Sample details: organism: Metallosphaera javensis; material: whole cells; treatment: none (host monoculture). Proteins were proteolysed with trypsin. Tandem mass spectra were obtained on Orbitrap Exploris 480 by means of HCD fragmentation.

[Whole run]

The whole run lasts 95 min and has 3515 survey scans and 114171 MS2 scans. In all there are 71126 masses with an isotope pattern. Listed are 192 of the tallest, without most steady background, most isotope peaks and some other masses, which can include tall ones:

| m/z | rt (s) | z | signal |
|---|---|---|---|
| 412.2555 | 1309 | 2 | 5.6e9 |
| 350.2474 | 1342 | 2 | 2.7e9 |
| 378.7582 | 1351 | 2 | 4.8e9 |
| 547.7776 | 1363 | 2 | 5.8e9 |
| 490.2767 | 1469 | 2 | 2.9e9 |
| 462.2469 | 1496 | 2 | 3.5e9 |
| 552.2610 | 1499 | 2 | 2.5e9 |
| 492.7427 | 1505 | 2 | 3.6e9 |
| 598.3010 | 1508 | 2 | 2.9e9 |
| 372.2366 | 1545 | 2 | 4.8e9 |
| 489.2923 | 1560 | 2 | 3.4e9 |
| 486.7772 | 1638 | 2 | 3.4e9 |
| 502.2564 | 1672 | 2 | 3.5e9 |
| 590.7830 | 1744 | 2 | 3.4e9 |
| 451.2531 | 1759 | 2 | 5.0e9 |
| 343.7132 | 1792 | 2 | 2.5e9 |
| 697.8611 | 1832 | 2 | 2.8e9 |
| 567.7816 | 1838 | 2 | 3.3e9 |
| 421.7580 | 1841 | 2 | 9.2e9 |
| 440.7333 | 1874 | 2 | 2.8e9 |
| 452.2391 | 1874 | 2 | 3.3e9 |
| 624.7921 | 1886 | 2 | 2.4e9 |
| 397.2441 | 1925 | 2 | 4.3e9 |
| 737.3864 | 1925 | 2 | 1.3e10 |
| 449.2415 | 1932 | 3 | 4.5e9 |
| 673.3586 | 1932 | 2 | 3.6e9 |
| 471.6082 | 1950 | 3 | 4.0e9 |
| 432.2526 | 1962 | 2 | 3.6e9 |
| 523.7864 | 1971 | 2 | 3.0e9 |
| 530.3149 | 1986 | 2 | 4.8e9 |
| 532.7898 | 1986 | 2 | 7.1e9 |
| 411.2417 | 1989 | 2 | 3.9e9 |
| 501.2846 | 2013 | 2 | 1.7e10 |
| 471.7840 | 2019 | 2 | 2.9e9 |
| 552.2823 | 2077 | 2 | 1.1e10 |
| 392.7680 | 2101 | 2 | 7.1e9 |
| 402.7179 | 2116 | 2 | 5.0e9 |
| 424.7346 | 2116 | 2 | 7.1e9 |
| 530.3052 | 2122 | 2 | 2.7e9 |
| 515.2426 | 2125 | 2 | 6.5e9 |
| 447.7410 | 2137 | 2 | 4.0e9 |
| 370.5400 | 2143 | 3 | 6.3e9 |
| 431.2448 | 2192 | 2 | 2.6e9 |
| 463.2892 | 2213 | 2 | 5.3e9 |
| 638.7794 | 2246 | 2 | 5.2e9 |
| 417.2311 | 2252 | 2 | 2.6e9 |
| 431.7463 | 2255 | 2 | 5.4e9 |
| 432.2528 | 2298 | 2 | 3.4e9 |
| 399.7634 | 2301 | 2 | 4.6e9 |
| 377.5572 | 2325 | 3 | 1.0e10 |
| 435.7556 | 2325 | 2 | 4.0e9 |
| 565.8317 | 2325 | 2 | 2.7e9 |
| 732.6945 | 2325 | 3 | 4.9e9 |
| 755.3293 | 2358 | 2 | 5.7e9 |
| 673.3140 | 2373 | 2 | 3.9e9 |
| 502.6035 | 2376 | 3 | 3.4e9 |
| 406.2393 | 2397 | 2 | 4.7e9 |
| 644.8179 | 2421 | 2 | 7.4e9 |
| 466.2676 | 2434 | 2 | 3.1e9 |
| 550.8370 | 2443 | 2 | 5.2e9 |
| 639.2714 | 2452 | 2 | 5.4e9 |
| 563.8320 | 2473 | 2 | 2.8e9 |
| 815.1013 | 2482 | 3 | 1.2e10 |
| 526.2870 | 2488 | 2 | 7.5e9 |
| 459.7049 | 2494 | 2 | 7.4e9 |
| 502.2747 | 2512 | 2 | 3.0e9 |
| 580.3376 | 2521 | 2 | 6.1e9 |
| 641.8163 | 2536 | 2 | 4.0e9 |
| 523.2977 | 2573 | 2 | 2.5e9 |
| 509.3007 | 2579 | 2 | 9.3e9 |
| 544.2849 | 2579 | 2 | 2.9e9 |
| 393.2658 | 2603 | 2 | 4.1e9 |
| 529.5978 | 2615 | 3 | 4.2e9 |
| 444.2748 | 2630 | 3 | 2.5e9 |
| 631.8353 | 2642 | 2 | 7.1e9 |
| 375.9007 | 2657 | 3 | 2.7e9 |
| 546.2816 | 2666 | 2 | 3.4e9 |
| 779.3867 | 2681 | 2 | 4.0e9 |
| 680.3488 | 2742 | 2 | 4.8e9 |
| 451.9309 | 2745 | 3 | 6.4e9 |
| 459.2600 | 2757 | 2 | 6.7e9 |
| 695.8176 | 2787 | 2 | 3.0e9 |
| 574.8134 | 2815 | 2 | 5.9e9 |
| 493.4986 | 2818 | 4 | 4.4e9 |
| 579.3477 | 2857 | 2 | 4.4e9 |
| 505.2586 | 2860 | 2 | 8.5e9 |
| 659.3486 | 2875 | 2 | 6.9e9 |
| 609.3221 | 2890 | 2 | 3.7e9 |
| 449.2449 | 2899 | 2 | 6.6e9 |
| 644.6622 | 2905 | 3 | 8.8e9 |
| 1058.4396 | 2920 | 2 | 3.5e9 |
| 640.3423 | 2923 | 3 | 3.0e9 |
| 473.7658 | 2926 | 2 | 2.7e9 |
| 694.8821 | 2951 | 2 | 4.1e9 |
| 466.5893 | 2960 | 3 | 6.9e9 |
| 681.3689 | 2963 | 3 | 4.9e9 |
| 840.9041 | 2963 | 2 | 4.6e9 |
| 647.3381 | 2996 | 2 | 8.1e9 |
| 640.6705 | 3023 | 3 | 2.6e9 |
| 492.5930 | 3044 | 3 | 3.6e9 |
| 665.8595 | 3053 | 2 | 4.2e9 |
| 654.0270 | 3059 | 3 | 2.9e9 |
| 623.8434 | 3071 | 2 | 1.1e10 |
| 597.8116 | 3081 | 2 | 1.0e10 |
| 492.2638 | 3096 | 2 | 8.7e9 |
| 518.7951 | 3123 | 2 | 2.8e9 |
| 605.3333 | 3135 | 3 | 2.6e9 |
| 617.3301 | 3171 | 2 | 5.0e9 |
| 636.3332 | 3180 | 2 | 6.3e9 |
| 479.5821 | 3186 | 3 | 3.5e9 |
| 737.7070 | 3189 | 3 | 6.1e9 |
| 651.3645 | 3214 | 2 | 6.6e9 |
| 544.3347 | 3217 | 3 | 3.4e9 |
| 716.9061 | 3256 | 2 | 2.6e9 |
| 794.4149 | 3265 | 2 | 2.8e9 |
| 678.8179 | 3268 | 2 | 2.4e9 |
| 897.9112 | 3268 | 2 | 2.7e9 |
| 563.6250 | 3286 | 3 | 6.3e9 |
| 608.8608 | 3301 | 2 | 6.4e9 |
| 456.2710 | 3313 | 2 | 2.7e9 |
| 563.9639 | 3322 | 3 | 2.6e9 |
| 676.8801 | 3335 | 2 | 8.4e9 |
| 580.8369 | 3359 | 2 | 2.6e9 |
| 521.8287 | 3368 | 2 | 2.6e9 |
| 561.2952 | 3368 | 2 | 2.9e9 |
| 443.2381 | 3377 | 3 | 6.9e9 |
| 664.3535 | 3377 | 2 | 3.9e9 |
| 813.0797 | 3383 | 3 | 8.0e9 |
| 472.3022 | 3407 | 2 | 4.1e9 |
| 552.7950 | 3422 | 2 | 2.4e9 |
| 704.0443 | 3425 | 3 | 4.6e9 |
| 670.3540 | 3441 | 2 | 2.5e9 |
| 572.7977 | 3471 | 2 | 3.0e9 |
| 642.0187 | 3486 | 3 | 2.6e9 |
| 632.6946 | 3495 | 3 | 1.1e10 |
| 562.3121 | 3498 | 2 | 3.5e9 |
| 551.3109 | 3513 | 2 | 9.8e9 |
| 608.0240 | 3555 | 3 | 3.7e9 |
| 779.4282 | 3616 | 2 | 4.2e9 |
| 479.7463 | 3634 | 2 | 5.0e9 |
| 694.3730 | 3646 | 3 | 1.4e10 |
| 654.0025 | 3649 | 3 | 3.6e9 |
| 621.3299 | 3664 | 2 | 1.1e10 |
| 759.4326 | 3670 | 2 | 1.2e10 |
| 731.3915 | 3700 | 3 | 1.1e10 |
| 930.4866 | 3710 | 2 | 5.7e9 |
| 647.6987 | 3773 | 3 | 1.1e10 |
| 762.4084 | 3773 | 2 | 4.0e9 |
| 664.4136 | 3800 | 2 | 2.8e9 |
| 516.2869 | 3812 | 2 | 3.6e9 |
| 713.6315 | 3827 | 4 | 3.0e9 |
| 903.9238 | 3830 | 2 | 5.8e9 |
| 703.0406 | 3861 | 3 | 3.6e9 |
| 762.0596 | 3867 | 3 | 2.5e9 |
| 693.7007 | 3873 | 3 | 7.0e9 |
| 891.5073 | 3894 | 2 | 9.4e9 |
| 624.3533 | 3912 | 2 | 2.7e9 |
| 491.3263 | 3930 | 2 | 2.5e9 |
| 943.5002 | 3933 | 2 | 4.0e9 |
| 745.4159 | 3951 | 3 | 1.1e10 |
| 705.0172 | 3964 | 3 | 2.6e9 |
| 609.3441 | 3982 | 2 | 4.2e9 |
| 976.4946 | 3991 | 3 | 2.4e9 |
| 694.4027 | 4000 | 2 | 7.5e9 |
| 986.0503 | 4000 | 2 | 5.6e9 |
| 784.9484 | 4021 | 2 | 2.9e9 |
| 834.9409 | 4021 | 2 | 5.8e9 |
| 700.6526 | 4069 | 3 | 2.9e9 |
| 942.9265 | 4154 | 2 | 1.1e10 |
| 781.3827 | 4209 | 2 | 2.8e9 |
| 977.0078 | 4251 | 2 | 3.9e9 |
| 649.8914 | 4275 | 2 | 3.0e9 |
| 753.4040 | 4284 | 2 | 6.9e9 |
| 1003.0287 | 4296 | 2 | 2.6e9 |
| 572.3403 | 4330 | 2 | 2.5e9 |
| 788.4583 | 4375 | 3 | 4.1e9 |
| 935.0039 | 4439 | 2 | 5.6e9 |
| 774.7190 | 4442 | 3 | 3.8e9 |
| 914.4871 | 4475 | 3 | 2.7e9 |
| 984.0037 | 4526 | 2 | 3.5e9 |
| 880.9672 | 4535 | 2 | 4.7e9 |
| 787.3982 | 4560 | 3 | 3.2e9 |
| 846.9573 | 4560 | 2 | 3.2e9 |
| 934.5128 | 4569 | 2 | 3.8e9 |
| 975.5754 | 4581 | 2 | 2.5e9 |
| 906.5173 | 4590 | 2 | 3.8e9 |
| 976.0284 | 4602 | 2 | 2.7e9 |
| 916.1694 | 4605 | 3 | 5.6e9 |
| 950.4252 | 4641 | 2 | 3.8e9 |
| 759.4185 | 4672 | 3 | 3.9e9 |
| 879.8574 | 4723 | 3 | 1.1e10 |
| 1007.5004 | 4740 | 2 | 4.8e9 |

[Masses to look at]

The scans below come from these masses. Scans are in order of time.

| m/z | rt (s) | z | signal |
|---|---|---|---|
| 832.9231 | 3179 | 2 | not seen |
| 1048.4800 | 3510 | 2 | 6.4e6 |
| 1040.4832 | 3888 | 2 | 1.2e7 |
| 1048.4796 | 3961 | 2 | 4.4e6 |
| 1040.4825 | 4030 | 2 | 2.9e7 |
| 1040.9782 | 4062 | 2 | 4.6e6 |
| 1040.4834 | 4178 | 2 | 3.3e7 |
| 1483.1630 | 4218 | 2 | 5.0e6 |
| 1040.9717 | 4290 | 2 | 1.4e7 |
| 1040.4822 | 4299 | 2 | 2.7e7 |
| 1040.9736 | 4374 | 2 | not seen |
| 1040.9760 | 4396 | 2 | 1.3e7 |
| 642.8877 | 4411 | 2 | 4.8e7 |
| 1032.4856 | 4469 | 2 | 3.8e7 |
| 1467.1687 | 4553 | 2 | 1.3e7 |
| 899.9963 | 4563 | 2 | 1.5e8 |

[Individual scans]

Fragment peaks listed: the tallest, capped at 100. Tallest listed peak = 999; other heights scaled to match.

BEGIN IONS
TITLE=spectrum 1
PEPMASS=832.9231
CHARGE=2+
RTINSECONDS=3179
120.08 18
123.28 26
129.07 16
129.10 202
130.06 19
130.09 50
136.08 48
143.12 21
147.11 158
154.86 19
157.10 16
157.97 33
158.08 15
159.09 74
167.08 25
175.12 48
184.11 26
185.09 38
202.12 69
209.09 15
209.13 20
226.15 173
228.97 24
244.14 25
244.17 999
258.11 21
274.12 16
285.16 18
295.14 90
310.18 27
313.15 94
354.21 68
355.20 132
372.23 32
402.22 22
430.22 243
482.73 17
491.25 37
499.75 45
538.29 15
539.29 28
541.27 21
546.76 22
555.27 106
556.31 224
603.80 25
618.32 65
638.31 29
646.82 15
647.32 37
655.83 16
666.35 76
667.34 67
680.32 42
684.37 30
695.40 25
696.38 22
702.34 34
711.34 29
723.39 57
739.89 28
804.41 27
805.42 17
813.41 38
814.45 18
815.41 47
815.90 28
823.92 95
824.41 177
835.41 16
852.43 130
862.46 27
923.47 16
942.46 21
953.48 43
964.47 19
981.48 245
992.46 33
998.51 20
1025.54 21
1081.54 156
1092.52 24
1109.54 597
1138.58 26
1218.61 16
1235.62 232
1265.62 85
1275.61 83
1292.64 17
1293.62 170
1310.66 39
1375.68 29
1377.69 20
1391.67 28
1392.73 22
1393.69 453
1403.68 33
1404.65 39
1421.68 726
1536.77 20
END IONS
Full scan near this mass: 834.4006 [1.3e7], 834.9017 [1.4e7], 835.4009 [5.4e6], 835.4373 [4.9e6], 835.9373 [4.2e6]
Fragment ions: 244.17: y2 | 1421.68: b12 | 1109.54: b9 | 1393.69: a12 | 981.48: b8 | 430.22: b3 | 1235.62: y11 | 556.31: y5 | 129.10: y1-H2O | 824.41: precursor-NH3²⁺ | 226.15: y2-H2O | 1293.62: b11 | 147.11: y1 | 1081.54: a9 | 355.20: y3-NH3 | 852.43: b7 | 555.27: b9²⁺ | 823.92: precursor-H2O²⁺ | 313.15: internal QPS | 295.14: internal QPS-H2O | 1265.62: a11 | 1275.61: b11-H2O | 666.35: y6-H2O | 159.09: immonium W | 354.21: y3-H2O | 667.34: y6-NH3 | 618.32: y11²⁺ | 723.39: b6 | 130.09: y1-NH3 | 953.48: a8 | 680.32: internal PPVEEQ | 1404.65: b12-NH3 | 185.09: internal PS | 813.41: y7 | 491.25: b8²⁺ | 647.32: b11²⁺ | 702.34: b12-H2O²⁺ | 1403.68: b12-H2O | 372.23: y3 | 684.37: y6 | 711.34: b12²⁺ | 638.31: b11-H2O²⁺ | 539.29: y5-NH3 | 739.89: y13²⁺ | 1138.58: y10 | 603.80: b10²⁺ | 167.08: internal PS-H2O | 695.40: a6 | 244.14: internal SR | 1092.52: b9-NH3 | 402.22: a3 | 546.76: b9-NH3²⁺ | 258.11: internal EQ | 942.46: y8 | 482.73: b8-NH3²⁺ | 157.10: internal PS-CO | 274.12: b2 | 1218.61: y11-NH3 | 835.41: b7-NH3 | 538.29: y5-H2O
Sequences that fit:
1) WSRPPVEEQPSQPK (very high)

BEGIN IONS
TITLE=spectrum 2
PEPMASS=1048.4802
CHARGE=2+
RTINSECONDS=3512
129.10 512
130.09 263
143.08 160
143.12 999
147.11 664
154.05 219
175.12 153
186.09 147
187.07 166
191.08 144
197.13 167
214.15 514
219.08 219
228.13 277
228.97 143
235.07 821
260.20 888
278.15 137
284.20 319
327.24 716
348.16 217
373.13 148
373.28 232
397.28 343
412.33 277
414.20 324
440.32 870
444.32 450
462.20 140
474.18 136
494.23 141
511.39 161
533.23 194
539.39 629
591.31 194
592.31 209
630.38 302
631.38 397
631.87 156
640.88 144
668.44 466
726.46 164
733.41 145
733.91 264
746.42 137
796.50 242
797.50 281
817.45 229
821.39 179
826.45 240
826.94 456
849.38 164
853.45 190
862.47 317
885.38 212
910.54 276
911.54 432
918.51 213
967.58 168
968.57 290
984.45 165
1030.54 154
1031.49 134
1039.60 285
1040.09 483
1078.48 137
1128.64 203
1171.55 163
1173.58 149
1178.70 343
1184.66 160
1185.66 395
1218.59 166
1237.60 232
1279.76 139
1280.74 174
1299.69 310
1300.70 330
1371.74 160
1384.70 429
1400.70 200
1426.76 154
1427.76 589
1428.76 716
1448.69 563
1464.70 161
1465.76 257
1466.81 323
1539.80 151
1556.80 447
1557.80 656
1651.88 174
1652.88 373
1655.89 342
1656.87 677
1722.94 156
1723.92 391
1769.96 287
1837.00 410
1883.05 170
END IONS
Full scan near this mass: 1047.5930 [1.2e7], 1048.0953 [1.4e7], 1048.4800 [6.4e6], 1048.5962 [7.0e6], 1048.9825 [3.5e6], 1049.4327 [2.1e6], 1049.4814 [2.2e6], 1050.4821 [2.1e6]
Fragment ions: 235.07: b2 | 147.11: y1 | 1448.69: y13 | 129.10: y1-H2O | 1384.70: y13-CH4SO | 130.09: y1-NH3 | 1237.60: y11 | 348.16: b3 | 885.38: y7 | 821.39: y7-CH4SO | 984.45: y8 | 494.23: y4 | 462.20: b4 | 278.15: y2
Sequences that fit:
1) SM(+15.99)LNADPNGPVVMM(+15.99)ITDMK (low)
2) SM(+15.99)LNADPNGPVVM(+15.99)MITDMK (very low)
Localization is not certain.

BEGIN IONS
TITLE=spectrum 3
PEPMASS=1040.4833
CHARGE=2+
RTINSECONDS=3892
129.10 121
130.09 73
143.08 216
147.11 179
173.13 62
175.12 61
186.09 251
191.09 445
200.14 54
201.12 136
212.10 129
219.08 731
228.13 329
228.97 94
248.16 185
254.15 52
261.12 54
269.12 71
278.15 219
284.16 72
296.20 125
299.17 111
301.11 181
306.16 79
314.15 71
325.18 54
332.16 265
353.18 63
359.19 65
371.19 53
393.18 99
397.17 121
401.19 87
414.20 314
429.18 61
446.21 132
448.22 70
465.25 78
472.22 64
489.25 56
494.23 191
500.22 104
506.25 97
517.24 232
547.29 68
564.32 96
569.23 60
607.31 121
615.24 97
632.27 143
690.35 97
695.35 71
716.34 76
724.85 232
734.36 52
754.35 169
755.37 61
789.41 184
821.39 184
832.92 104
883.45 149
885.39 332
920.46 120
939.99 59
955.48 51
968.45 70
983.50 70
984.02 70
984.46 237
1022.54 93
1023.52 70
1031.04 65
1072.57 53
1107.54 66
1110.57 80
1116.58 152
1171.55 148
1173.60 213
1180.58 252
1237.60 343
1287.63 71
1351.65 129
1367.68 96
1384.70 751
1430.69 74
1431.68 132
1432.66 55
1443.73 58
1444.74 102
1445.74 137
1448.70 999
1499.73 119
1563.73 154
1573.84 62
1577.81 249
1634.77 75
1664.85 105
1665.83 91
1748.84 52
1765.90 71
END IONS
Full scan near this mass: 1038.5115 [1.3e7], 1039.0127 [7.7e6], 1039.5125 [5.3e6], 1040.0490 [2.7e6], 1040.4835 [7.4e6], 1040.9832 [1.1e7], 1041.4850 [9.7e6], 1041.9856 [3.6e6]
Fragment ions: 1448.70: y13 | 1384.70: y13-CH4SO | 219.08: b2 | 191.09: a2 | 1237.60: y11 | 885.39: y7 | 228.13: internal LN | 414.20: internal LNAD | 332.16: b3 | 1180.58: y10 | 186.09: internal NA | 984.46: y8 | 517.24: b5 | 724.85: y13²⁺ | 278.15: y2 | 1173.60: y11-CH4SO | 494.23: y4 | 821.39: y7-CH4SO | 301.11: internal NAD | 147.11: y1 | 754.35: y6 | 1563.73: y14 | 1116.58: y10-CH4SO | 632.27: b6 | 1431.68: y13-NH3 | 446.21: b4 | 1351.65: y12 | 212.10: internal PN | 296.20: internal PVV | 607.31: y5 | 129.10: y1-H2O | 920.46: y8-CH4SO | 1499.73: y14-CH4SO | 299.17: internal LNA | 500.22: b5-NH3 | 393.18: y3 | 690.35: y6-CH4SO | 615.24: b6-NH3 | 564.32: internal PNGPVV | 465.25: internal PNGPV | 716.34: y13-NH3²⁺ | 1634.77: y15 | 1430.69: y13-H2O | 130.09: y1-NH3 | 269.12: internal PNG | 314.15: b3-H2O | 429.18: b4-NH3 | 489.25: a5 | 261.12: y2-NH3 | 200.14: internal LN-CO | 254.15: internal GPV
Sequences that fit:
1) SMLNADPNGPVVMM(+15.99)ITDMK (high)

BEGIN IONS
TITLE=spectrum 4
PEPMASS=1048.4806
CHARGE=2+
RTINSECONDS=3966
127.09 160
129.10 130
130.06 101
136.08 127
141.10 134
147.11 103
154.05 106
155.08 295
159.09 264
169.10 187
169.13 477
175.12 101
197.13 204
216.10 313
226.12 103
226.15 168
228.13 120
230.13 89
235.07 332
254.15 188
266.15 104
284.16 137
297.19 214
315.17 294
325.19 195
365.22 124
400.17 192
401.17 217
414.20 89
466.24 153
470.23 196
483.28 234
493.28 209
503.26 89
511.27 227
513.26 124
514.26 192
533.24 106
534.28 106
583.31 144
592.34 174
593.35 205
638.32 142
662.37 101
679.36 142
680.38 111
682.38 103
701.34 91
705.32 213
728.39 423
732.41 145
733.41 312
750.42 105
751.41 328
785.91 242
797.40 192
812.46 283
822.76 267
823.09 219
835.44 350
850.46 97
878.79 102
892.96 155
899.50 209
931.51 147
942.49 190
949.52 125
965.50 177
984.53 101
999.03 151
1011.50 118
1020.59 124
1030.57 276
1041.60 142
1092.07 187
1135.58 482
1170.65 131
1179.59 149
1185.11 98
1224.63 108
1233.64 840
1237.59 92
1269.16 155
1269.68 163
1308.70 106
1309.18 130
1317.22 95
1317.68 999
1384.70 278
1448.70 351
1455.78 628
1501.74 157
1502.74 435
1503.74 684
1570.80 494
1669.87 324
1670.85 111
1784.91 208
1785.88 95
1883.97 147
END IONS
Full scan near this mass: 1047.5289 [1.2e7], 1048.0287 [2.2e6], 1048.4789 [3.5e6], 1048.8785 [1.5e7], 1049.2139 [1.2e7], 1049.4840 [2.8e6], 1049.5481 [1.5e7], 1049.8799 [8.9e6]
Fragment ions: 1448.70: y13 | 235.07: b2 | 1384.70: y13-CH4SO | 129.10: y1-H2O | 533.24: b5 | 147.11: y1 | 1237.59: y11
Sequences that fit:
1) SM(+15.99)LNADPNGPVVM(+15.99)MITDMK (low)
2) SM(+15.99)LNADPNGPVVMM(+15.99)ITDMK (very low)
3) SM(+15.99)LNADPNGPVVMMITDM(+15.99)K (very low)
Localization is not certain.

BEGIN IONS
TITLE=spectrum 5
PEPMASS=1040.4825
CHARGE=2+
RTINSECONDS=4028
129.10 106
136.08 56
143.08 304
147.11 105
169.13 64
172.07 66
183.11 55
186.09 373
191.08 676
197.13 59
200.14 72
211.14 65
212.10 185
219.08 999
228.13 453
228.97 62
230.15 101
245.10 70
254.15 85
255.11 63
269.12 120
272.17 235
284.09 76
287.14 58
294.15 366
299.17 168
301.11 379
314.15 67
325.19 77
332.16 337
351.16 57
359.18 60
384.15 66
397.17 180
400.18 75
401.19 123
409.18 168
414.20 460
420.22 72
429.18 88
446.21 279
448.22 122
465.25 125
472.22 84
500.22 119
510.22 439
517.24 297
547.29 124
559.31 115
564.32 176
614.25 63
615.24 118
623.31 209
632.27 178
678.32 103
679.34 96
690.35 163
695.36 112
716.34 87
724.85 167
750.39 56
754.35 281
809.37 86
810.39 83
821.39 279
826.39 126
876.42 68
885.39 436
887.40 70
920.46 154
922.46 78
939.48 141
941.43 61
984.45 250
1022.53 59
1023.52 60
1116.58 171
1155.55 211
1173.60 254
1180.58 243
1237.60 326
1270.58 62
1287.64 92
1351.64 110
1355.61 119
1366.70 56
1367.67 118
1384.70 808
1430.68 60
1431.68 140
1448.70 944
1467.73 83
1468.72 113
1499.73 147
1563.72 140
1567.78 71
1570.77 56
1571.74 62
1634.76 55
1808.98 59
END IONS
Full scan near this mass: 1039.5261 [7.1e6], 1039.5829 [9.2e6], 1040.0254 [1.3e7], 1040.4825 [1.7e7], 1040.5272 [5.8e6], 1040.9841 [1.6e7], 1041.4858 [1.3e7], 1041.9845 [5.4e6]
Same precursor as scan 3, but 2 min later. A modification may sit on another residue here, which would move the fragments between the two sites. Shared peaks include scan 3's y8, y10, y11, y12, y13, y13²⁺, y14 and y15.
Fragment ions: 219.08: b2 | 1448.70: y13 | 1384.70: y13-CH4SO | 191.08: a2 | 414.20: internal LNAD | 228.13: internal LN | 510.22: y4 | 885.39: y7 | 301.11: internal NAD | 186.09: internal NA | 294.15: y2 | 332.16: b3 | 1237.60: y11 | 517.24: b5 | 754.35: y6 | 821.39: y7-CH4SO | 1173.60: y11-CH4SO | 984.45: y8 | 1180.58: y10 | 623.31: y5 | 212.10: internal PN | 632.27: b6 | 564.32: internal PNGPVV | 1116.58: y10-CH4SO | 299.17: internal LNA | 409.18: y3 | 724.85: y13²⁺ | 690.35: y6-CH4SO | 920.46: y8-CH4SO | 1499.73: y14-CH4SO | 1431.68: y13-NH3 | 1563.72: y14 | 465.25: internal PNGPV | 269.12: internal PNG | 500.22: b5-NH3 | 615.24: b6-NH3 | 559.31: y5-CH4SO | 1351.64: y12 | 129.10: y1-H2O | 147.11: y1 | 230.15: y2-CH4SO | 1287.64: y12-CH4SO | 429.18: b4-NH3 | 716.34: y13-NH3²⁺ | 809.37: y15-NH3²⁺ | 254.15: internal GPV | 200.14: internal LN-CO | 314.15: b3-H2O | 172.07: internal NG | 384.15: internal DPNG | 169.13: internal PV-CO | 614.25: b6-H2O | 1430.68: y13-H2O | 197.13: internal PV | 1570.77: y15-CH4SO | 1634.76: y15
Sequences that fit:
1) SMLNADPNGPVVMMITDM(+15.99)K (very high)

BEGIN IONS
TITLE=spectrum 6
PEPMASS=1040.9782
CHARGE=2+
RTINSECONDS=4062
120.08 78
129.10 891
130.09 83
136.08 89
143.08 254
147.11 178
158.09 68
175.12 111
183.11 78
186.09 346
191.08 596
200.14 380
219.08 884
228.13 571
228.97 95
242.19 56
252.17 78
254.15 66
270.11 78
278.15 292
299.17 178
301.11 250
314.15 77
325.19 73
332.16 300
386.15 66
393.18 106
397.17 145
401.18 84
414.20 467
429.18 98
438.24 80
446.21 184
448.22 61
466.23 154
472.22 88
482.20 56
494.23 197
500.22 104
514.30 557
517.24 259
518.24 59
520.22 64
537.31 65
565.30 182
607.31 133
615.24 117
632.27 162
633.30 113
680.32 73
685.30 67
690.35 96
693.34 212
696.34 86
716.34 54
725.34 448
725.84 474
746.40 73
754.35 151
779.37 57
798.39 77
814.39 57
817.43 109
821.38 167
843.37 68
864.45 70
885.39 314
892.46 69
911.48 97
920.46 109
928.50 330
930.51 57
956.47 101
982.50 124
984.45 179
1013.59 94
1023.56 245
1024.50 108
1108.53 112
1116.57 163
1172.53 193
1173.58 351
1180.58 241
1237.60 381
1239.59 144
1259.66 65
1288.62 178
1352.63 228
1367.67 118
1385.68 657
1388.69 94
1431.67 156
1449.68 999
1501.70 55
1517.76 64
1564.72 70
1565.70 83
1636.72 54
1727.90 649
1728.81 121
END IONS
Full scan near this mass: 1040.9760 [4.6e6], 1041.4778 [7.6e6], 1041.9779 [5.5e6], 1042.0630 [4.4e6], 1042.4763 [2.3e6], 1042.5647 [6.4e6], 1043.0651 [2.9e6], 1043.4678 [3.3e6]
Compared with scan 3, the neutral mass is about 0.99 Da heavier. Recurring here: scan 3's y3, y4, y5, y6, y7, y8, y10 and y11. Moved by the same mass, divided by the ion's charge: scan 3's y12 to 1352.63, y13 to 1449.68, y13²⁺ to 725.34.
Fragment ions: 1449.68: y13 | 129.10: y1-H2O | 219.08: b2 | 1385.68: y13-CH4SO | 191.08: a2 | 725.84: y13²⁺ 13C | 414.20: internal LNAD | 725.34: y13²⁺ | 1237.60: y11 | 885.39: y7 | 332.16: b3 | 278.15: y2 | 517.24: b5 | 301.11: internal NAD | 1180.58: y10 | 1352.63: y12 | 693.34: y13-CH4SO²⁺ | 494.23: y4 | 446.21: b4 | 565.30: internal PN(+0.98)GPVV | 984.45: y8 | 1288.62: y12-CH4SO | 299.17: internal LNA | 147.11: y1 | 821.38: y7-CH4SO | 1116.57: y10-CH4SO | 632.27: b6 | 1431.67: y13-H2O | 466.23: internal PN(+0.98)GPV | 754.35: y6 | 607.31: y5 | 615.24: b6-NH3 | 920.46: y8-CH4SO | 393.18: y3 | 500.22: b5-NH3 | 429.18: b4-NH3 | 690.35: y6-CH4SO | 130.09: y1-NH3 | 314.15: b3-H2O | 254.15: internal GPV | 716.34: y13-H2O²⁺
Sequences that fit:
1) SMLNADPN(+0.98)GPVVMM(+15.99)ITDMK (very high)

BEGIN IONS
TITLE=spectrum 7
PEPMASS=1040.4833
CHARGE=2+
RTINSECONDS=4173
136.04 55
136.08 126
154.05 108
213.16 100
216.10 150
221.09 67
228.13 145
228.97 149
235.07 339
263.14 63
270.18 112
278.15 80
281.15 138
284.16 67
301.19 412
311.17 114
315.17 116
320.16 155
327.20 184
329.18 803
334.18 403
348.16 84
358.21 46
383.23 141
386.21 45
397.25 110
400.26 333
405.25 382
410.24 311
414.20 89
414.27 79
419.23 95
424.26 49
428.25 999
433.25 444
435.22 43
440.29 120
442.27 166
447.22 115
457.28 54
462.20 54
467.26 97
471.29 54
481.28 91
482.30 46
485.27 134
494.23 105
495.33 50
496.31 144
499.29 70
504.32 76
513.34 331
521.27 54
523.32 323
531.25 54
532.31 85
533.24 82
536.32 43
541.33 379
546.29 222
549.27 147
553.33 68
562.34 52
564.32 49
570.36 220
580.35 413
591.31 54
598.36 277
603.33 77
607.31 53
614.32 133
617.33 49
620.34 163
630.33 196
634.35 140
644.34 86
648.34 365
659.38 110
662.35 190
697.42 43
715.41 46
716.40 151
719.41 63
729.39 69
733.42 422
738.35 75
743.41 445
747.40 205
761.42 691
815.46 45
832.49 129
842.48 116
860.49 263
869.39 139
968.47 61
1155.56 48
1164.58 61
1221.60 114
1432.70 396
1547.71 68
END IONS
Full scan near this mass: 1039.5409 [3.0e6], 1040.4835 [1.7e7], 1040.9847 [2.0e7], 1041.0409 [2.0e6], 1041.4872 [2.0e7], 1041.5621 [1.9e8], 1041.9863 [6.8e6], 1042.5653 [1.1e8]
Same precursor as scan 3, but 5 min later. A modification may sit on another residue here, which would move the fragments between the two sites. The peaks in common include that scan's y2, y4 and y5.
Fragment ions: 1432.70: y13 | 235.07: b2 | 320.16: a3 | 869.39: y7 | 1221.60: y11 | 494.23: y4 | 348.16: b3 | 533.24: b5 | 278.15: y2 | 738.35: y6 | 1547.71: y14 | 284.16: b3-CH4SO | 968.47: y8 | 1164.58: y10 | 462.20: b4 | 607.31: y5
Sequences that fit:
1) SM(+15.99)LNADPNGPVVMMITDMK (high)

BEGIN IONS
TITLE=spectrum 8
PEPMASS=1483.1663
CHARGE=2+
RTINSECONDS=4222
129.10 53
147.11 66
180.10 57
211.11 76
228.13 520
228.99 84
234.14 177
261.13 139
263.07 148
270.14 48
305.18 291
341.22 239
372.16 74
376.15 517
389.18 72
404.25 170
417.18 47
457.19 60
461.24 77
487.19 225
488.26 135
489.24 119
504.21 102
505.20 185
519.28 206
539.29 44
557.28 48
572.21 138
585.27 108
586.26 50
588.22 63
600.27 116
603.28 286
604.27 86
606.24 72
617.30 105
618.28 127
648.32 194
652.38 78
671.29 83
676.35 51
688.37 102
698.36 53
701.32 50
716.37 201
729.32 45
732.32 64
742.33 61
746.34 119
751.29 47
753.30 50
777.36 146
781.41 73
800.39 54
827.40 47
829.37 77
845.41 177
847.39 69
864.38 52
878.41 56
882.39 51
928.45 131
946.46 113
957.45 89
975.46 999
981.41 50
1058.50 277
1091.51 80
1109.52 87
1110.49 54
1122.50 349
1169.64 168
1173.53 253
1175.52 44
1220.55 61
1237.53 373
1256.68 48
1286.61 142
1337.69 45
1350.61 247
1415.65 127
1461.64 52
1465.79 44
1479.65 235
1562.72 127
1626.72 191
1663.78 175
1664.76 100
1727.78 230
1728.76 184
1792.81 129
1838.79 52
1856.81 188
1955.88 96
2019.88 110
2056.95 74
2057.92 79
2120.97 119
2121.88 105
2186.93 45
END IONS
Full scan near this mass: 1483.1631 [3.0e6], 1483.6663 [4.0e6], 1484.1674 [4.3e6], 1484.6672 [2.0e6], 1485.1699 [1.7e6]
Fragment ions: 975.46: y9 | 228.13: b2 | 376.15: internal IM(+15.99)D | 1237.53: y11 | 1122.50: y10 | 305.18: y3 | 603.28: b5 | 1058.50: y10-CH4SO | 1173.53: y11-CH4SO | 1350.61: y12 | 341.22: b3 | 1479.65: y13 | 1727.78: y15 | 519.28: y5 | 716.37: b6 | 648.32: y6 | 1626.72: y14 | 1856.81: y16 | 505.20: internal M(+15.99)DLE | 234.14: y2 | 845.41: b7 | 1663.78: y15-CH4SO | 404.25: y4 | 263.07: internal M(+15.99)D | 777.36: y7 | 1286.61: y12-CH4SO | 261.13: internal IM(+15.99) | 488.26: b4 | 928.45: b8-H2O | 1792.81: y16-CH4SO | 1562.72: y14-CH4SO | 1415.65: y13-CH4SO | 489.24: internal IM(+15.99)DL | 946.46: b8 | 2019.88: y17 | 585.27: b5-H2O | 504.21: internal QIM(+15.99)D | 688.37: a6 | 1955.88: y17-CH4SO | 957.45: y9-H2O | 1109.52: b9 | 671.29: internal PTEEDV | 1091.51: b9-H2O | 211.11: b2-NH3 | 781.41: b7-CH4SO | 389.18: internal QIM(+15.99) | 147.11: y1 | 1220.55: b10-H2O | 878.41: y8 | 129.10: y1-H2O | 1838.79: y16-H2O | 1461.64: y13-H2O | 864.38: y15²⁺ | 827.40: b7-H2O | 539.29: b5-CH4SO
Sequences that fit:
1) VQIM(+15.99)DLETYETFEIDM(+15.99)PTEEDVASK (very high)

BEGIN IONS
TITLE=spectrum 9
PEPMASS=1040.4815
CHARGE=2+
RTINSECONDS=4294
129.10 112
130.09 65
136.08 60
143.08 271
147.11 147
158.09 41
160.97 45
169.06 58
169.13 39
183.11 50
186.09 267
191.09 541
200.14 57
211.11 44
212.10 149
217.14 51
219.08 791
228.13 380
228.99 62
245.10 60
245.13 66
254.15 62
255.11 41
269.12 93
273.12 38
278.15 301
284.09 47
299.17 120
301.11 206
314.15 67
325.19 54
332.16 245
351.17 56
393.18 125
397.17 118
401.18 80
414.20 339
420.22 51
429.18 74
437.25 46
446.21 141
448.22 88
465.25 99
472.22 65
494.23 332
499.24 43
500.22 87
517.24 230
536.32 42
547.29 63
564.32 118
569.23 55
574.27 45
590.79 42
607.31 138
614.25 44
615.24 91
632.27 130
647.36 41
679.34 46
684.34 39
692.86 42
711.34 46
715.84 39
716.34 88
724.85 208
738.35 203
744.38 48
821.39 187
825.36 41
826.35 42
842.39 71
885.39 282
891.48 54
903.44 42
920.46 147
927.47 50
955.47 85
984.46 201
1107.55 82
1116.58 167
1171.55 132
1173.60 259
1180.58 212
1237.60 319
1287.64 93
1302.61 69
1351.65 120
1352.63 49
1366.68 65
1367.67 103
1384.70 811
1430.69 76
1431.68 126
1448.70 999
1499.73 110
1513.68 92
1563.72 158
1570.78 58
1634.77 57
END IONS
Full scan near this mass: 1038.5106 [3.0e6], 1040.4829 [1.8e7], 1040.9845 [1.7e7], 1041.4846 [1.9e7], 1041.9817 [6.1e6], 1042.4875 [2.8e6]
The same precursor as scan 5, but 4 min later. A modification may sit on another residue here, which would move the fragments between the two sites. Shared peaks include that scan's y8, y10, y11, y12, y13, y13²⁺, y14 and y15.
Fragment ions: 1448.70: y13 | 1384.70: y13-CH4SO | 219.08: b2 | 191.09: a2 | 228.13: internal LN | 414.20: internal LNAD | 494.23: y4 | 1237.60: y11 | 278.15: y2 | 885.39: y7 | 186.09: internal NA | 1173.60: y11-CH4SO | 332.16: b3 | 517.24: b5 | 1180.58: y10 | 724.85: y13²⁺ | 301.11: internal NAD | 738.35: y6 | 984.46: y8 | 821.39: y7-CH4SO | 1116.58: y10-CH4SO | 1563.72: y14 | 212.10: internal PN | 920.46: y8-CH4SO | 147.11: y1 | 446.21: b4 | 607.31: y5 | 632.27: b6 | 1431.68: y13-NH3 | 393.18: y3 | 299.17: internal LNA | 1351.65: y12 | 564.32: internal PNGPVV | 129.10: y1-H2O | 1499.73: y14-CH4SO | 465.25: internal PNGPV | 269.12: internal PNG | 1287.64: y12-CH4SO | 615.24: b6-NH3 | 716.34: y13-NH3²⁺ | 500.22: b5-NH3 | 1430.69: y13-H2O | 429.18: b4-NH3 | 314.15: b3-H2O | 245.13: internal ML | 130.09: y1-NH3 | 254.15: internal GPV | 200.14: internal LN-CO | 1634.77: y15 | 217.14: internal ML-CO | 574.27: internal PVVM(+15.99)M | 614.25: b6-H2O | 499.24: b5-H2O | 590.79: y10²⁺ | 692.86: y13-CH4SO²⁺ | 826.35: b8-NH3 | 825.36: b8-H2O | 158.09: internal NA-CO | 715.84: y13-H2O²⁺
Sequences that fit:
1) SMLNADPNGPVVM(+15.99)MITDMK (high)

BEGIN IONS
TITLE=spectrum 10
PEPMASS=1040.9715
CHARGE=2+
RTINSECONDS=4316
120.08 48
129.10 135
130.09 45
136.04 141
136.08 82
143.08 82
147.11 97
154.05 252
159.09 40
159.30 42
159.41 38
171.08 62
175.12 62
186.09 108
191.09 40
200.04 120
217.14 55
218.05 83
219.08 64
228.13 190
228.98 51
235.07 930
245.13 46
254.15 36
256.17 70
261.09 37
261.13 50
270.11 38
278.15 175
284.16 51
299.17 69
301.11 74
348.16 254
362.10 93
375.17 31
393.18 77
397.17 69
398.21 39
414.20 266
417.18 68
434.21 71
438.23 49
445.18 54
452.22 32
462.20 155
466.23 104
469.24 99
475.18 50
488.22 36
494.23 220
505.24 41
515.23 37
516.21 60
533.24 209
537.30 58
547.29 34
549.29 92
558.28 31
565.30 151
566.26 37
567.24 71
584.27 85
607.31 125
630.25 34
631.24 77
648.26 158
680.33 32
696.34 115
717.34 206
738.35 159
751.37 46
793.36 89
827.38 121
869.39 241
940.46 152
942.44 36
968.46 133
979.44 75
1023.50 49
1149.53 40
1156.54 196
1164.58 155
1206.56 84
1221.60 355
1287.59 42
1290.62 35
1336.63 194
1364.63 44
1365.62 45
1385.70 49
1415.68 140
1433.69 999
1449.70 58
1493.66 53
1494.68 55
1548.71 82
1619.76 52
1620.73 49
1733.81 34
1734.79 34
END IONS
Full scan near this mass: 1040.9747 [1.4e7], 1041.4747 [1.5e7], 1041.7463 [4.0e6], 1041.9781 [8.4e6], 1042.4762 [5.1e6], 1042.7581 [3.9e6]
The same precursor as scan 6, but 4 min later. A modification may sit on another residue here, which would move the fragments between the two sites. Recurring here: scan 6's y1, y2, y3, y4 and y5.
Fragment ions: 1433.69: y13 | 235.07: b2 | 1221.60: y11 | 414.20: internal LNAD | 348.16: b3 | 869.39: y7 | 494.23: y4 | 533.24: b5 | 717.34: y13²⁺ | 1336.63: y12 | 228.13: internal LN | 278.15: y2 | 738.35: y6 | 648.26: b6 | 462.20: b4 | 1164.58: y10 | 565.30: internal PN(+0.98)GPVV | 1415.68: y13-H2O | 129.10: y1-H2O | 968.46: y8 | 607.31: y5 | 186.09: internal NA | 466.23: internal PN(+0.98)GPV | 469.24: b5-CH4SO | 147.11: y1 | 584.27: b6-CH4SO | 1548.71: y14 | 631.24: b6-NH3 | 393.18: y3 | 301.11: internal NAD | 434.21: a4 | 299.17: internal LNA | 171.08: b2-CH4SO | 516.21: b5-NH3 | 217.14: internal MI-CO | 445.18: b4-NH3 | 1619.76: y15 | 284.16: b3-CH4SO | 261.13: y2-NH3 | 245.13: internal MI | 130.09: y1-NH3 | 505.24: a5 | 270.11: internal PN(+0.98)G | 515.23: b5-H2O | 254.15: internal GPV | 375.17: y3-H2O
Sequences that fit:
1) SM(+15.99)LNADPN(+0.98)GPVVMMITDMK (very high)

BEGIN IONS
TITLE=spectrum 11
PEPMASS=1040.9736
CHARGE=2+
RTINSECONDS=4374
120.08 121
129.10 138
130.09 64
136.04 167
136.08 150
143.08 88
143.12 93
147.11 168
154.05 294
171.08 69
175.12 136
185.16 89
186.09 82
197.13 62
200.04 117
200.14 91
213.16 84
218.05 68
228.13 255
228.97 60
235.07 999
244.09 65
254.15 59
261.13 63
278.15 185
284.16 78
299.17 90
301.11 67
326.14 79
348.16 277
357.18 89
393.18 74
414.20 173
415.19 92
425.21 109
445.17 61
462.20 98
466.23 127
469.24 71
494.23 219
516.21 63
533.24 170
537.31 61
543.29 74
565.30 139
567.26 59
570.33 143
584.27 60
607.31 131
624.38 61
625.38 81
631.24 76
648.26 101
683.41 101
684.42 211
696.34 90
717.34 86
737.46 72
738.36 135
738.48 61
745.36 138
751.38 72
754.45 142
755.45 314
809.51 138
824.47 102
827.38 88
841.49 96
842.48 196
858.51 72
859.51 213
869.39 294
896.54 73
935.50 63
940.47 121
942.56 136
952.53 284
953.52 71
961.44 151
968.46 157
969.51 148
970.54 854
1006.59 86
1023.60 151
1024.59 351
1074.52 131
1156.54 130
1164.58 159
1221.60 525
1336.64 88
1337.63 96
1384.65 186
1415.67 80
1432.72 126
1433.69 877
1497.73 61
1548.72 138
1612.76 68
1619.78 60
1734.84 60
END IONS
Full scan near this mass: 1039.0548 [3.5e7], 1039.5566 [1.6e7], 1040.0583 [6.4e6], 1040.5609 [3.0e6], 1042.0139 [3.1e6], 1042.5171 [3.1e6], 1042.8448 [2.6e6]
Same precursor as scan 10. Recurring here: scan 10's y7, y8, y10, y11, y12, y13, y13²⁺ and y14.
Fragment ions: 235.07: b2 | 1433.69: y13 | 1221.60: y11 | 869.39: y7 | 348.16: b3 | 494.23: y4 | 278.15: y2 | 414.20: internal LNAD | 533.24: b5 | 147.11: y1 | 1164.58: y10 | 968.46: y8 | 565.30: internal PN(+0.98)GPVV | 1548.72: y14 | 129.10: y1-H2O | 738.36: y6 | 607.31: y5 | 466.23: internal PN(+0.98)GPV | 648.26: b6 | 462.20: b4 | 299.17: internal LNA | 1336.64: y12 | 717.34: y13²⁺ | 1415.67: y13-H2O | 284.16: b3-CH4SO | 631.24: b6-NH3 | 393.18: y3 | 469.24: b5-CH4SO | 171.08: b2-CH4SO | 301.11: internal NAD | 130.09: y1-NH3 | 516.21: b5-NH3 | 261.13: y2-NH3 | 445.17: b4-NH3 | 254.15: internal GPV
Sequences that fit:
1) SM(+15.99)LNADPN(+0.98)GPVVMMITDMK (very high)

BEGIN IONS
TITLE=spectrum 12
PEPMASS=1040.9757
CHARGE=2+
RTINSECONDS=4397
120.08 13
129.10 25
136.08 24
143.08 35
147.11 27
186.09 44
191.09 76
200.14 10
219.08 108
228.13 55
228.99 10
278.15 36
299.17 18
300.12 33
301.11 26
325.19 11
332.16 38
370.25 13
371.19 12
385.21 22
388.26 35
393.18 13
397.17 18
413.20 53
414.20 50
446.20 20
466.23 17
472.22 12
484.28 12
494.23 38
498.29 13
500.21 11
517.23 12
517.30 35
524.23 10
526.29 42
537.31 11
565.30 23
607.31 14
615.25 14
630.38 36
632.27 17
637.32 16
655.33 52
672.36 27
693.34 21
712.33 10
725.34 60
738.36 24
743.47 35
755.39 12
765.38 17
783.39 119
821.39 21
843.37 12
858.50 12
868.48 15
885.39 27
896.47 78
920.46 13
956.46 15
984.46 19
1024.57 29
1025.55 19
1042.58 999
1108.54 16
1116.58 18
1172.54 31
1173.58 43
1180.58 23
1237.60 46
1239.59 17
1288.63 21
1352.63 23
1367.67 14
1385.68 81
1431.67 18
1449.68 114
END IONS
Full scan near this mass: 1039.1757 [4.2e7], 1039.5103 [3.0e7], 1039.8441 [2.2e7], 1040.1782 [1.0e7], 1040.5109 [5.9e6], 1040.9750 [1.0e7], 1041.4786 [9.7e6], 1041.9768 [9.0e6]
The same precursor as scan 11 and at about the same time. A modification may sit on another residue here, which would move the fragments between the two sites. The peaks in common include scan 11's y1, y2, y3, y4, y5 and y6.
Fragment ions: 1449.68: y13 | 219.08: b2 | 1385.68: y13-CH4SO | 191.09: a2 | 725.34: y13²⁺ | 414.20: internal LNAD | 1237.60: y11 | 494.23: y4 | 332.16: b3 | 278.15: y2 | 147.11: y1 | 885.39: y7 | 301.11: internal NAD | 129.10: y1-H2O | 738.36: y6 | 1352.63: y12 | 1180.58: y10 | 565.30: internal PN(+0.98)GPVV | 1288.63: y12-CH4SO | 693.34: y13-CH4SO²⁺ | 821.39: y7-CH4SO | 446.20: b4 | 984.46: y8 | 1116.58: y10-CH4SO | 1431.67: y13-H2O | 299.17: internal LNA | 466.23: internal PN(+0.98)GPV | 632.27: b6 | 607.31: y5 | 615.25: b6-NH3 | 393.18: y3 | 920.46: y8-CH4SO | 500.21: b5-NH3
Sequences that fit:
1) SMLNADPN(+0.98)GPVVM(+15.99)MITDMK (high)
2) SMLNADPN(+0.98)GPVVMM(+15.99)ITDMK (very low)
Localization is not certain.

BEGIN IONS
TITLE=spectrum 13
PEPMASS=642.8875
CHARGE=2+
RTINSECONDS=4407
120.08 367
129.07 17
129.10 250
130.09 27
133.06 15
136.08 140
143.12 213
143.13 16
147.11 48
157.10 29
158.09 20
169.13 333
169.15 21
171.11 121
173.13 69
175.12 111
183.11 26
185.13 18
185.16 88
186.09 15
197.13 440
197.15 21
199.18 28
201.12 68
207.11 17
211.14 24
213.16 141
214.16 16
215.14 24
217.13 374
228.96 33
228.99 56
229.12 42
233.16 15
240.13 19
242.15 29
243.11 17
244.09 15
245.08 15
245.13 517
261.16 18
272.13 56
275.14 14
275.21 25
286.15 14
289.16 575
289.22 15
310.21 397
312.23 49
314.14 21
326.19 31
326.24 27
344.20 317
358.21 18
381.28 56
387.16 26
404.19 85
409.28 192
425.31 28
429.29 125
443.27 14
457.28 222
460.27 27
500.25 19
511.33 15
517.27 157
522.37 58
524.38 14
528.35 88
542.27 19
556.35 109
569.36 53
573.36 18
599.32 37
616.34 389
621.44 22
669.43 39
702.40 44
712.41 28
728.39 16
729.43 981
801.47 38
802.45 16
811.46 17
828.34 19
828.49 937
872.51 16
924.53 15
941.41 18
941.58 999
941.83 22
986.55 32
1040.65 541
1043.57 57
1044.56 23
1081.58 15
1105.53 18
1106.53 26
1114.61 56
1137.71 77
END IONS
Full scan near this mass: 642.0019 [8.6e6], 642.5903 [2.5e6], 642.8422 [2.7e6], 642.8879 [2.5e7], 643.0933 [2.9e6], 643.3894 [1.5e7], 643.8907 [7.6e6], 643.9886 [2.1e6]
Fragment ions: 941.58: y8 | 729.43: y6 | 828.49: y7 | 289.16: y2 | 1040.65: y9 | 245.13: b2 | 197.13: internal PV | 310.21: internal PVL | 616.34: y5 | 217.13: a2 | 120.08: immonium F | 169.13: internal PV-CO | 344.20: b3 | 457.28: b4 | 409.28: internal PVLV | 517.27: y4 | 213.16: internal VL | 429.29: a4 | 175.12: y1 | 556.35: b5 | 185.16: internal VL-CO | 528.35: a5 | 404.19: y3 | 1137.71: y10 | 201.12: internal LD-CO | 272.13: y2-NH3 | 569.36: y10²⁺ | 312.23: internal VLV | 229.12: internal LD | 669.43: b6 | 599.32: y5-NH3 | 326.19: b3-H2O | 425.31: internal VLVI | 712.41: y6-NH3 | 326.24: internal LVI | 387.16: y3-NH3 | 158.09: y1-NH3 | 500.25: y4-NH3 | 811.46: y7-NH3
Sequences that fit:
1) FPVLVIVLDNR (very high)
Probable second peptide in the scan: AVAGGGAVEIEIAK (2+), giving 147.11: y1 | 171.11: b2 | 242.15: b3 | 460.27: y4 | 573.36: y5 | 702.40: y6 | 801.47: y7 | 872.51: y8 | 986.55: y10 | 1043.57: y11 | 1114.61: y12

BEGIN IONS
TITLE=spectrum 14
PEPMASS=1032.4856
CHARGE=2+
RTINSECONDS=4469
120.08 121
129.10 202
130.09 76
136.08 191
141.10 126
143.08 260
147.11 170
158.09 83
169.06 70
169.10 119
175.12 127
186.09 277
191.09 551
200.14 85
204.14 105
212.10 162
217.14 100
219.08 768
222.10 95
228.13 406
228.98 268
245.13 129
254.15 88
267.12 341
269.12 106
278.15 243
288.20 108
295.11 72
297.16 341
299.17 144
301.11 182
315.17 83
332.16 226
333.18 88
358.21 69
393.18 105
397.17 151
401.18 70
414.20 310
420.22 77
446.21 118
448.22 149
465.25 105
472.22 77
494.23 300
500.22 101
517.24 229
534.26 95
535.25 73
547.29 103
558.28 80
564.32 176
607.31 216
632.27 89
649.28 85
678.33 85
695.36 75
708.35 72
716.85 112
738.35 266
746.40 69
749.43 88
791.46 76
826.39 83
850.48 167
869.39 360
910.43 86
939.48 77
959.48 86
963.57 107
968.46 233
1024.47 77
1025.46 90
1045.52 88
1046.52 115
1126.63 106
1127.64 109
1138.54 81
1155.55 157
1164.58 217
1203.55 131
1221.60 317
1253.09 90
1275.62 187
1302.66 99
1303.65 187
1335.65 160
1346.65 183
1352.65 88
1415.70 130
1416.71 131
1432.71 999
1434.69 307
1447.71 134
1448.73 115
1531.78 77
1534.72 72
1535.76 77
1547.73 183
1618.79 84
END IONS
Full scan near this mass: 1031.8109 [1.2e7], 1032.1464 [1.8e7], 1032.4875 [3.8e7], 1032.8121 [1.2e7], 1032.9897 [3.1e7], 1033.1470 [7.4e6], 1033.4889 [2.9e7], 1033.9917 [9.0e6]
Against scan 9, this peptide measures about 15.99 Da lighter. Recurring here: scan 9's b5, b6, y1, y2, y3, y4, y5 and y6. Moved by the same mass: scan 9's y7 to 869.39, y8 to 968.46, y10 to 1164.58, y11 to 1221.60, y12 to 1335.65.
Fragment ions: 1432.71: y13 | 219.08: b2 | 191.09: a2 | 869.39: y7 | 1221.60: y11 | 414.20: internal LNAD | 494.23: y4 | 738.35: y6 | 278.15: y2 | 968.46: y8 | 517.24: b5 | 332.16: b3 | 1164.58: y10 | 607.31: y5 | 129.10: y1-H2O | 1547.73: y14 | 301.11: internal NAD | 147.11: y1 | 1335.65: y12 | 299.17: internal LNA | 446.21: b4 | 716.85: y13²⁺ | 269.12: internal PNG | 465.25: internal PNGPV | 393.18: y3 | 500.22: b5-NH3 | 632.27: b6 | 254.15: internal GPV | 558.28: internal PVVMM | 130.09: y1-NH3 | 708.35: y13-NH3²⁺
Sequences that fit:
1) SMLNADPNGPVVMMITDMK (very high)

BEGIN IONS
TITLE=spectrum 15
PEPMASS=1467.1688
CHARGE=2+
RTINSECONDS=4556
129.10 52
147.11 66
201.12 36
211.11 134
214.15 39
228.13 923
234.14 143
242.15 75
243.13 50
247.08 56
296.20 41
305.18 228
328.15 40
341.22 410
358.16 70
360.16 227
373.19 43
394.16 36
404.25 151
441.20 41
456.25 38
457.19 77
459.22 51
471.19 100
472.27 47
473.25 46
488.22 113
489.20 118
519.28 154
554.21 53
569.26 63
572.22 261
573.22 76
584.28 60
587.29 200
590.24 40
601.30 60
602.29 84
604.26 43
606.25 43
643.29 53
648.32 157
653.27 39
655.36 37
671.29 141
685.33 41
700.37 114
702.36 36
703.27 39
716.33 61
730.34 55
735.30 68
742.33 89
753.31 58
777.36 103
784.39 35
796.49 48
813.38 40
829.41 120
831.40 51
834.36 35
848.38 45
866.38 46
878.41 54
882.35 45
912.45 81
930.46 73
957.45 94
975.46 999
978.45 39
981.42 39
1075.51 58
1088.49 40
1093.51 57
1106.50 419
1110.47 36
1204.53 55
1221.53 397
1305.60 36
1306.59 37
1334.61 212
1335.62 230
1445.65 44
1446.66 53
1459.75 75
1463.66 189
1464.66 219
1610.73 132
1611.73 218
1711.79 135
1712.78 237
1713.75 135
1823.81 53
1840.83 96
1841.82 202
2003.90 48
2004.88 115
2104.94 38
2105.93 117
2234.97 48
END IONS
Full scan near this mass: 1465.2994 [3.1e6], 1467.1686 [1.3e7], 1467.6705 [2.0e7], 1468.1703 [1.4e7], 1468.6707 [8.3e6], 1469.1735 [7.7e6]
Compared with scan 8, the neutral mass is about 32.00 Da lighter. The peaks in common include scan 8's y2, y3, y4, y5, y6, y7, y8 and y9.
Fragment ions: 975.46: y9 | 228.13: b2 | 1106.50: y10 | 341.22: b3 | 1221.53: y11 | 572.22: internal PTEED | 1335.62: y12 13C | 305.18: y3 | 360.16: internal IMD | 1464.66: y13 13C | 1611.73: y14 13C | 1334.61: y12 | 1841.82: y16 13C | 587.29: b5 | 1463.66: y13 | 648.32: y6 | 519.28: y5 | 404.25: y4 | 234.14: y2 | 671.29: internal PTEEDV | 211.11: b2-NH3 | 1610.73: y14 | 829.41: b7 | 489.20: internal MDLE | 700.37: b6 | 488.22: internal QIMD | 777.36: y7 | 1840.83: y16 | 957.45: y9-H2O | 912.45: b8-H2O | 242.15: internal QI | 930.46: b8 | 358.16: internal DLE | 147.11: y1 | 1075.51: b9-H2O | 1093.51: b9 | 247.08: internal MD | 878.41: y8 | 1446.66: y13-H2O 13C | 129.10: y1-H2O | 243.13: internal LE | 1445.65: y13-H2O | 373.19: internal QIM | 1088.49: y10-H2O | 214.15: internal QI-CO | 2104.94: y18 | 1306.59: b11-NH3 | 1305.60: b11-H2O | 394.16: internal ETY
Sequences that fit:
1) VQIMDLETYETFEIDMPTEEDVASK (very high)

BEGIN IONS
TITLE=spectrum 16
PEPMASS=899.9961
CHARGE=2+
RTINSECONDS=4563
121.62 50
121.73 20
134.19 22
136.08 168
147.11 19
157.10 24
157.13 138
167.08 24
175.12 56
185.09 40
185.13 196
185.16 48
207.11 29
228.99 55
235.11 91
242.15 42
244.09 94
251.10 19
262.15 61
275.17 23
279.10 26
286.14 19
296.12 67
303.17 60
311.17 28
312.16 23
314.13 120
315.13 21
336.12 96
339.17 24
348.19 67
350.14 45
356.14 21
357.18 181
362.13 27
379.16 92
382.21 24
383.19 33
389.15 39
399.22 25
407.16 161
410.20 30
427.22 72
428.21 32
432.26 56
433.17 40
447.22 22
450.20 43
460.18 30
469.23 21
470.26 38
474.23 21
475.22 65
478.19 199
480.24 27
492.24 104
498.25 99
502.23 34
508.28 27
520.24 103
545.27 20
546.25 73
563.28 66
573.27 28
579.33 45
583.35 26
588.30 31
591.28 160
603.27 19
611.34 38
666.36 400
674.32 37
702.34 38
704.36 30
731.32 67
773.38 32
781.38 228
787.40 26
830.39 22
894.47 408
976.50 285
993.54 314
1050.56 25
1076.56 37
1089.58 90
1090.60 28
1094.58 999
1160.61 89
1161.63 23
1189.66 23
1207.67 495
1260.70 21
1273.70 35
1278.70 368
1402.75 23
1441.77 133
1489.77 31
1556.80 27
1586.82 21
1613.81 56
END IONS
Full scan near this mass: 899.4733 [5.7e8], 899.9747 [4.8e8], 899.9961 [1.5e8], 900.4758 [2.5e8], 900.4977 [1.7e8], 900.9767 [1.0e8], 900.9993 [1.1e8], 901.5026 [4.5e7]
Fragment ions: 976.50: y8 | 1089.58: y9 | 1160.61: y10 | 185.16: a2 | 1273.70: y11 | 1489.77: y13 | 508.28: y4 | 480.24: y8-NH3²⁺ | 1402.75: y12 | 1586.82: y14 | 147.11: y1
Sequences that fit:
1) LVPSELALPEELFDVK (high)
Probable second peptide in the scan: LAGDYAITVLDSFGISR (2+), giving 175.12: y1 | 185.13: b2 | 242.15: b3 | 262.15: y2 | 357.18: b4 | 432.26: y4 | 520.24: b5 | 579.33: y5 | 591.28: b6 | 666.36: y6 | 704.36: b7 | 781.38: y7 | 894.47: y8 | 993.54: y9 | 1094.58: y10 | 1207.67: y11 | 1278.70: y12 | 1441.77: y13 | 1556.80: y14 | 1613.81: y15

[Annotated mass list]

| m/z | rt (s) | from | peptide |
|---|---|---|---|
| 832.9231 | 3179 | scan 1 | WSRPPVEEQPSQPK |
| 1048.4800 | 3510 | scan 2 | SM(+15.99)LNADPNGPVVMM(+15.99)ITDMK (site uncertain) |
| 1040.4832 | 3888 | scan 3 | SMLNADPNGPVVMM(+15.99)ITDMK |
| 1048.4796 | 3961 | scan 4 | SM(+15.99)LNADPNGPVVM(+15.99)MITDMK (site uncertain) |
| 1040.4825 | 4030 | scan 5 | SMLNADPNGPVVMMITDM(+15.99)K |
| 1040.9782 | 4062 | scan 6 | SMLNADPN(+0.98)GPVVMM(+15.99)ITDMK |
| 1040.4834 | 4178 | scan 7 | SM(+15.99)LNADPNGPVVMMITDMK |
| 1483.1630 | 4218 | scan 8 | VQIM(+15.99)DLETYETFEIDM(+15.99)PTEEDVASK |
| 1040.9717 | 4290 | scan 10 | SM(+15.99)LNADPN(+0.98)GPVVMMITDMK |
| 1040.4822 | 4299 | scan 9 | SMLNADPNGPVVM(+15.99)MITDMK |
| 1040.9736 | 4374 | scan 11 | SM(+15.99)LNADPN(+0.98)GPVVMMITDMK |
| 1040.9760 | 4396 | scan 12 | SMLNADPN(+0.98)GPVVM(+15.99)MITDMK (site uncertain) |
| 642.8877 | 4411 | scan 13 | FPVLVIVLDNR |
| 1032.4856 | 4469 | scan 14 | SMLNADPNGPVVMMITDMK |
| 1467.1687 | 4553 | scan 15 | VQIMDLETYETFEIDMPTEEDVASK |
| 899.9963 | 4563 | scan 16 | LVPSELALPEELFDVK |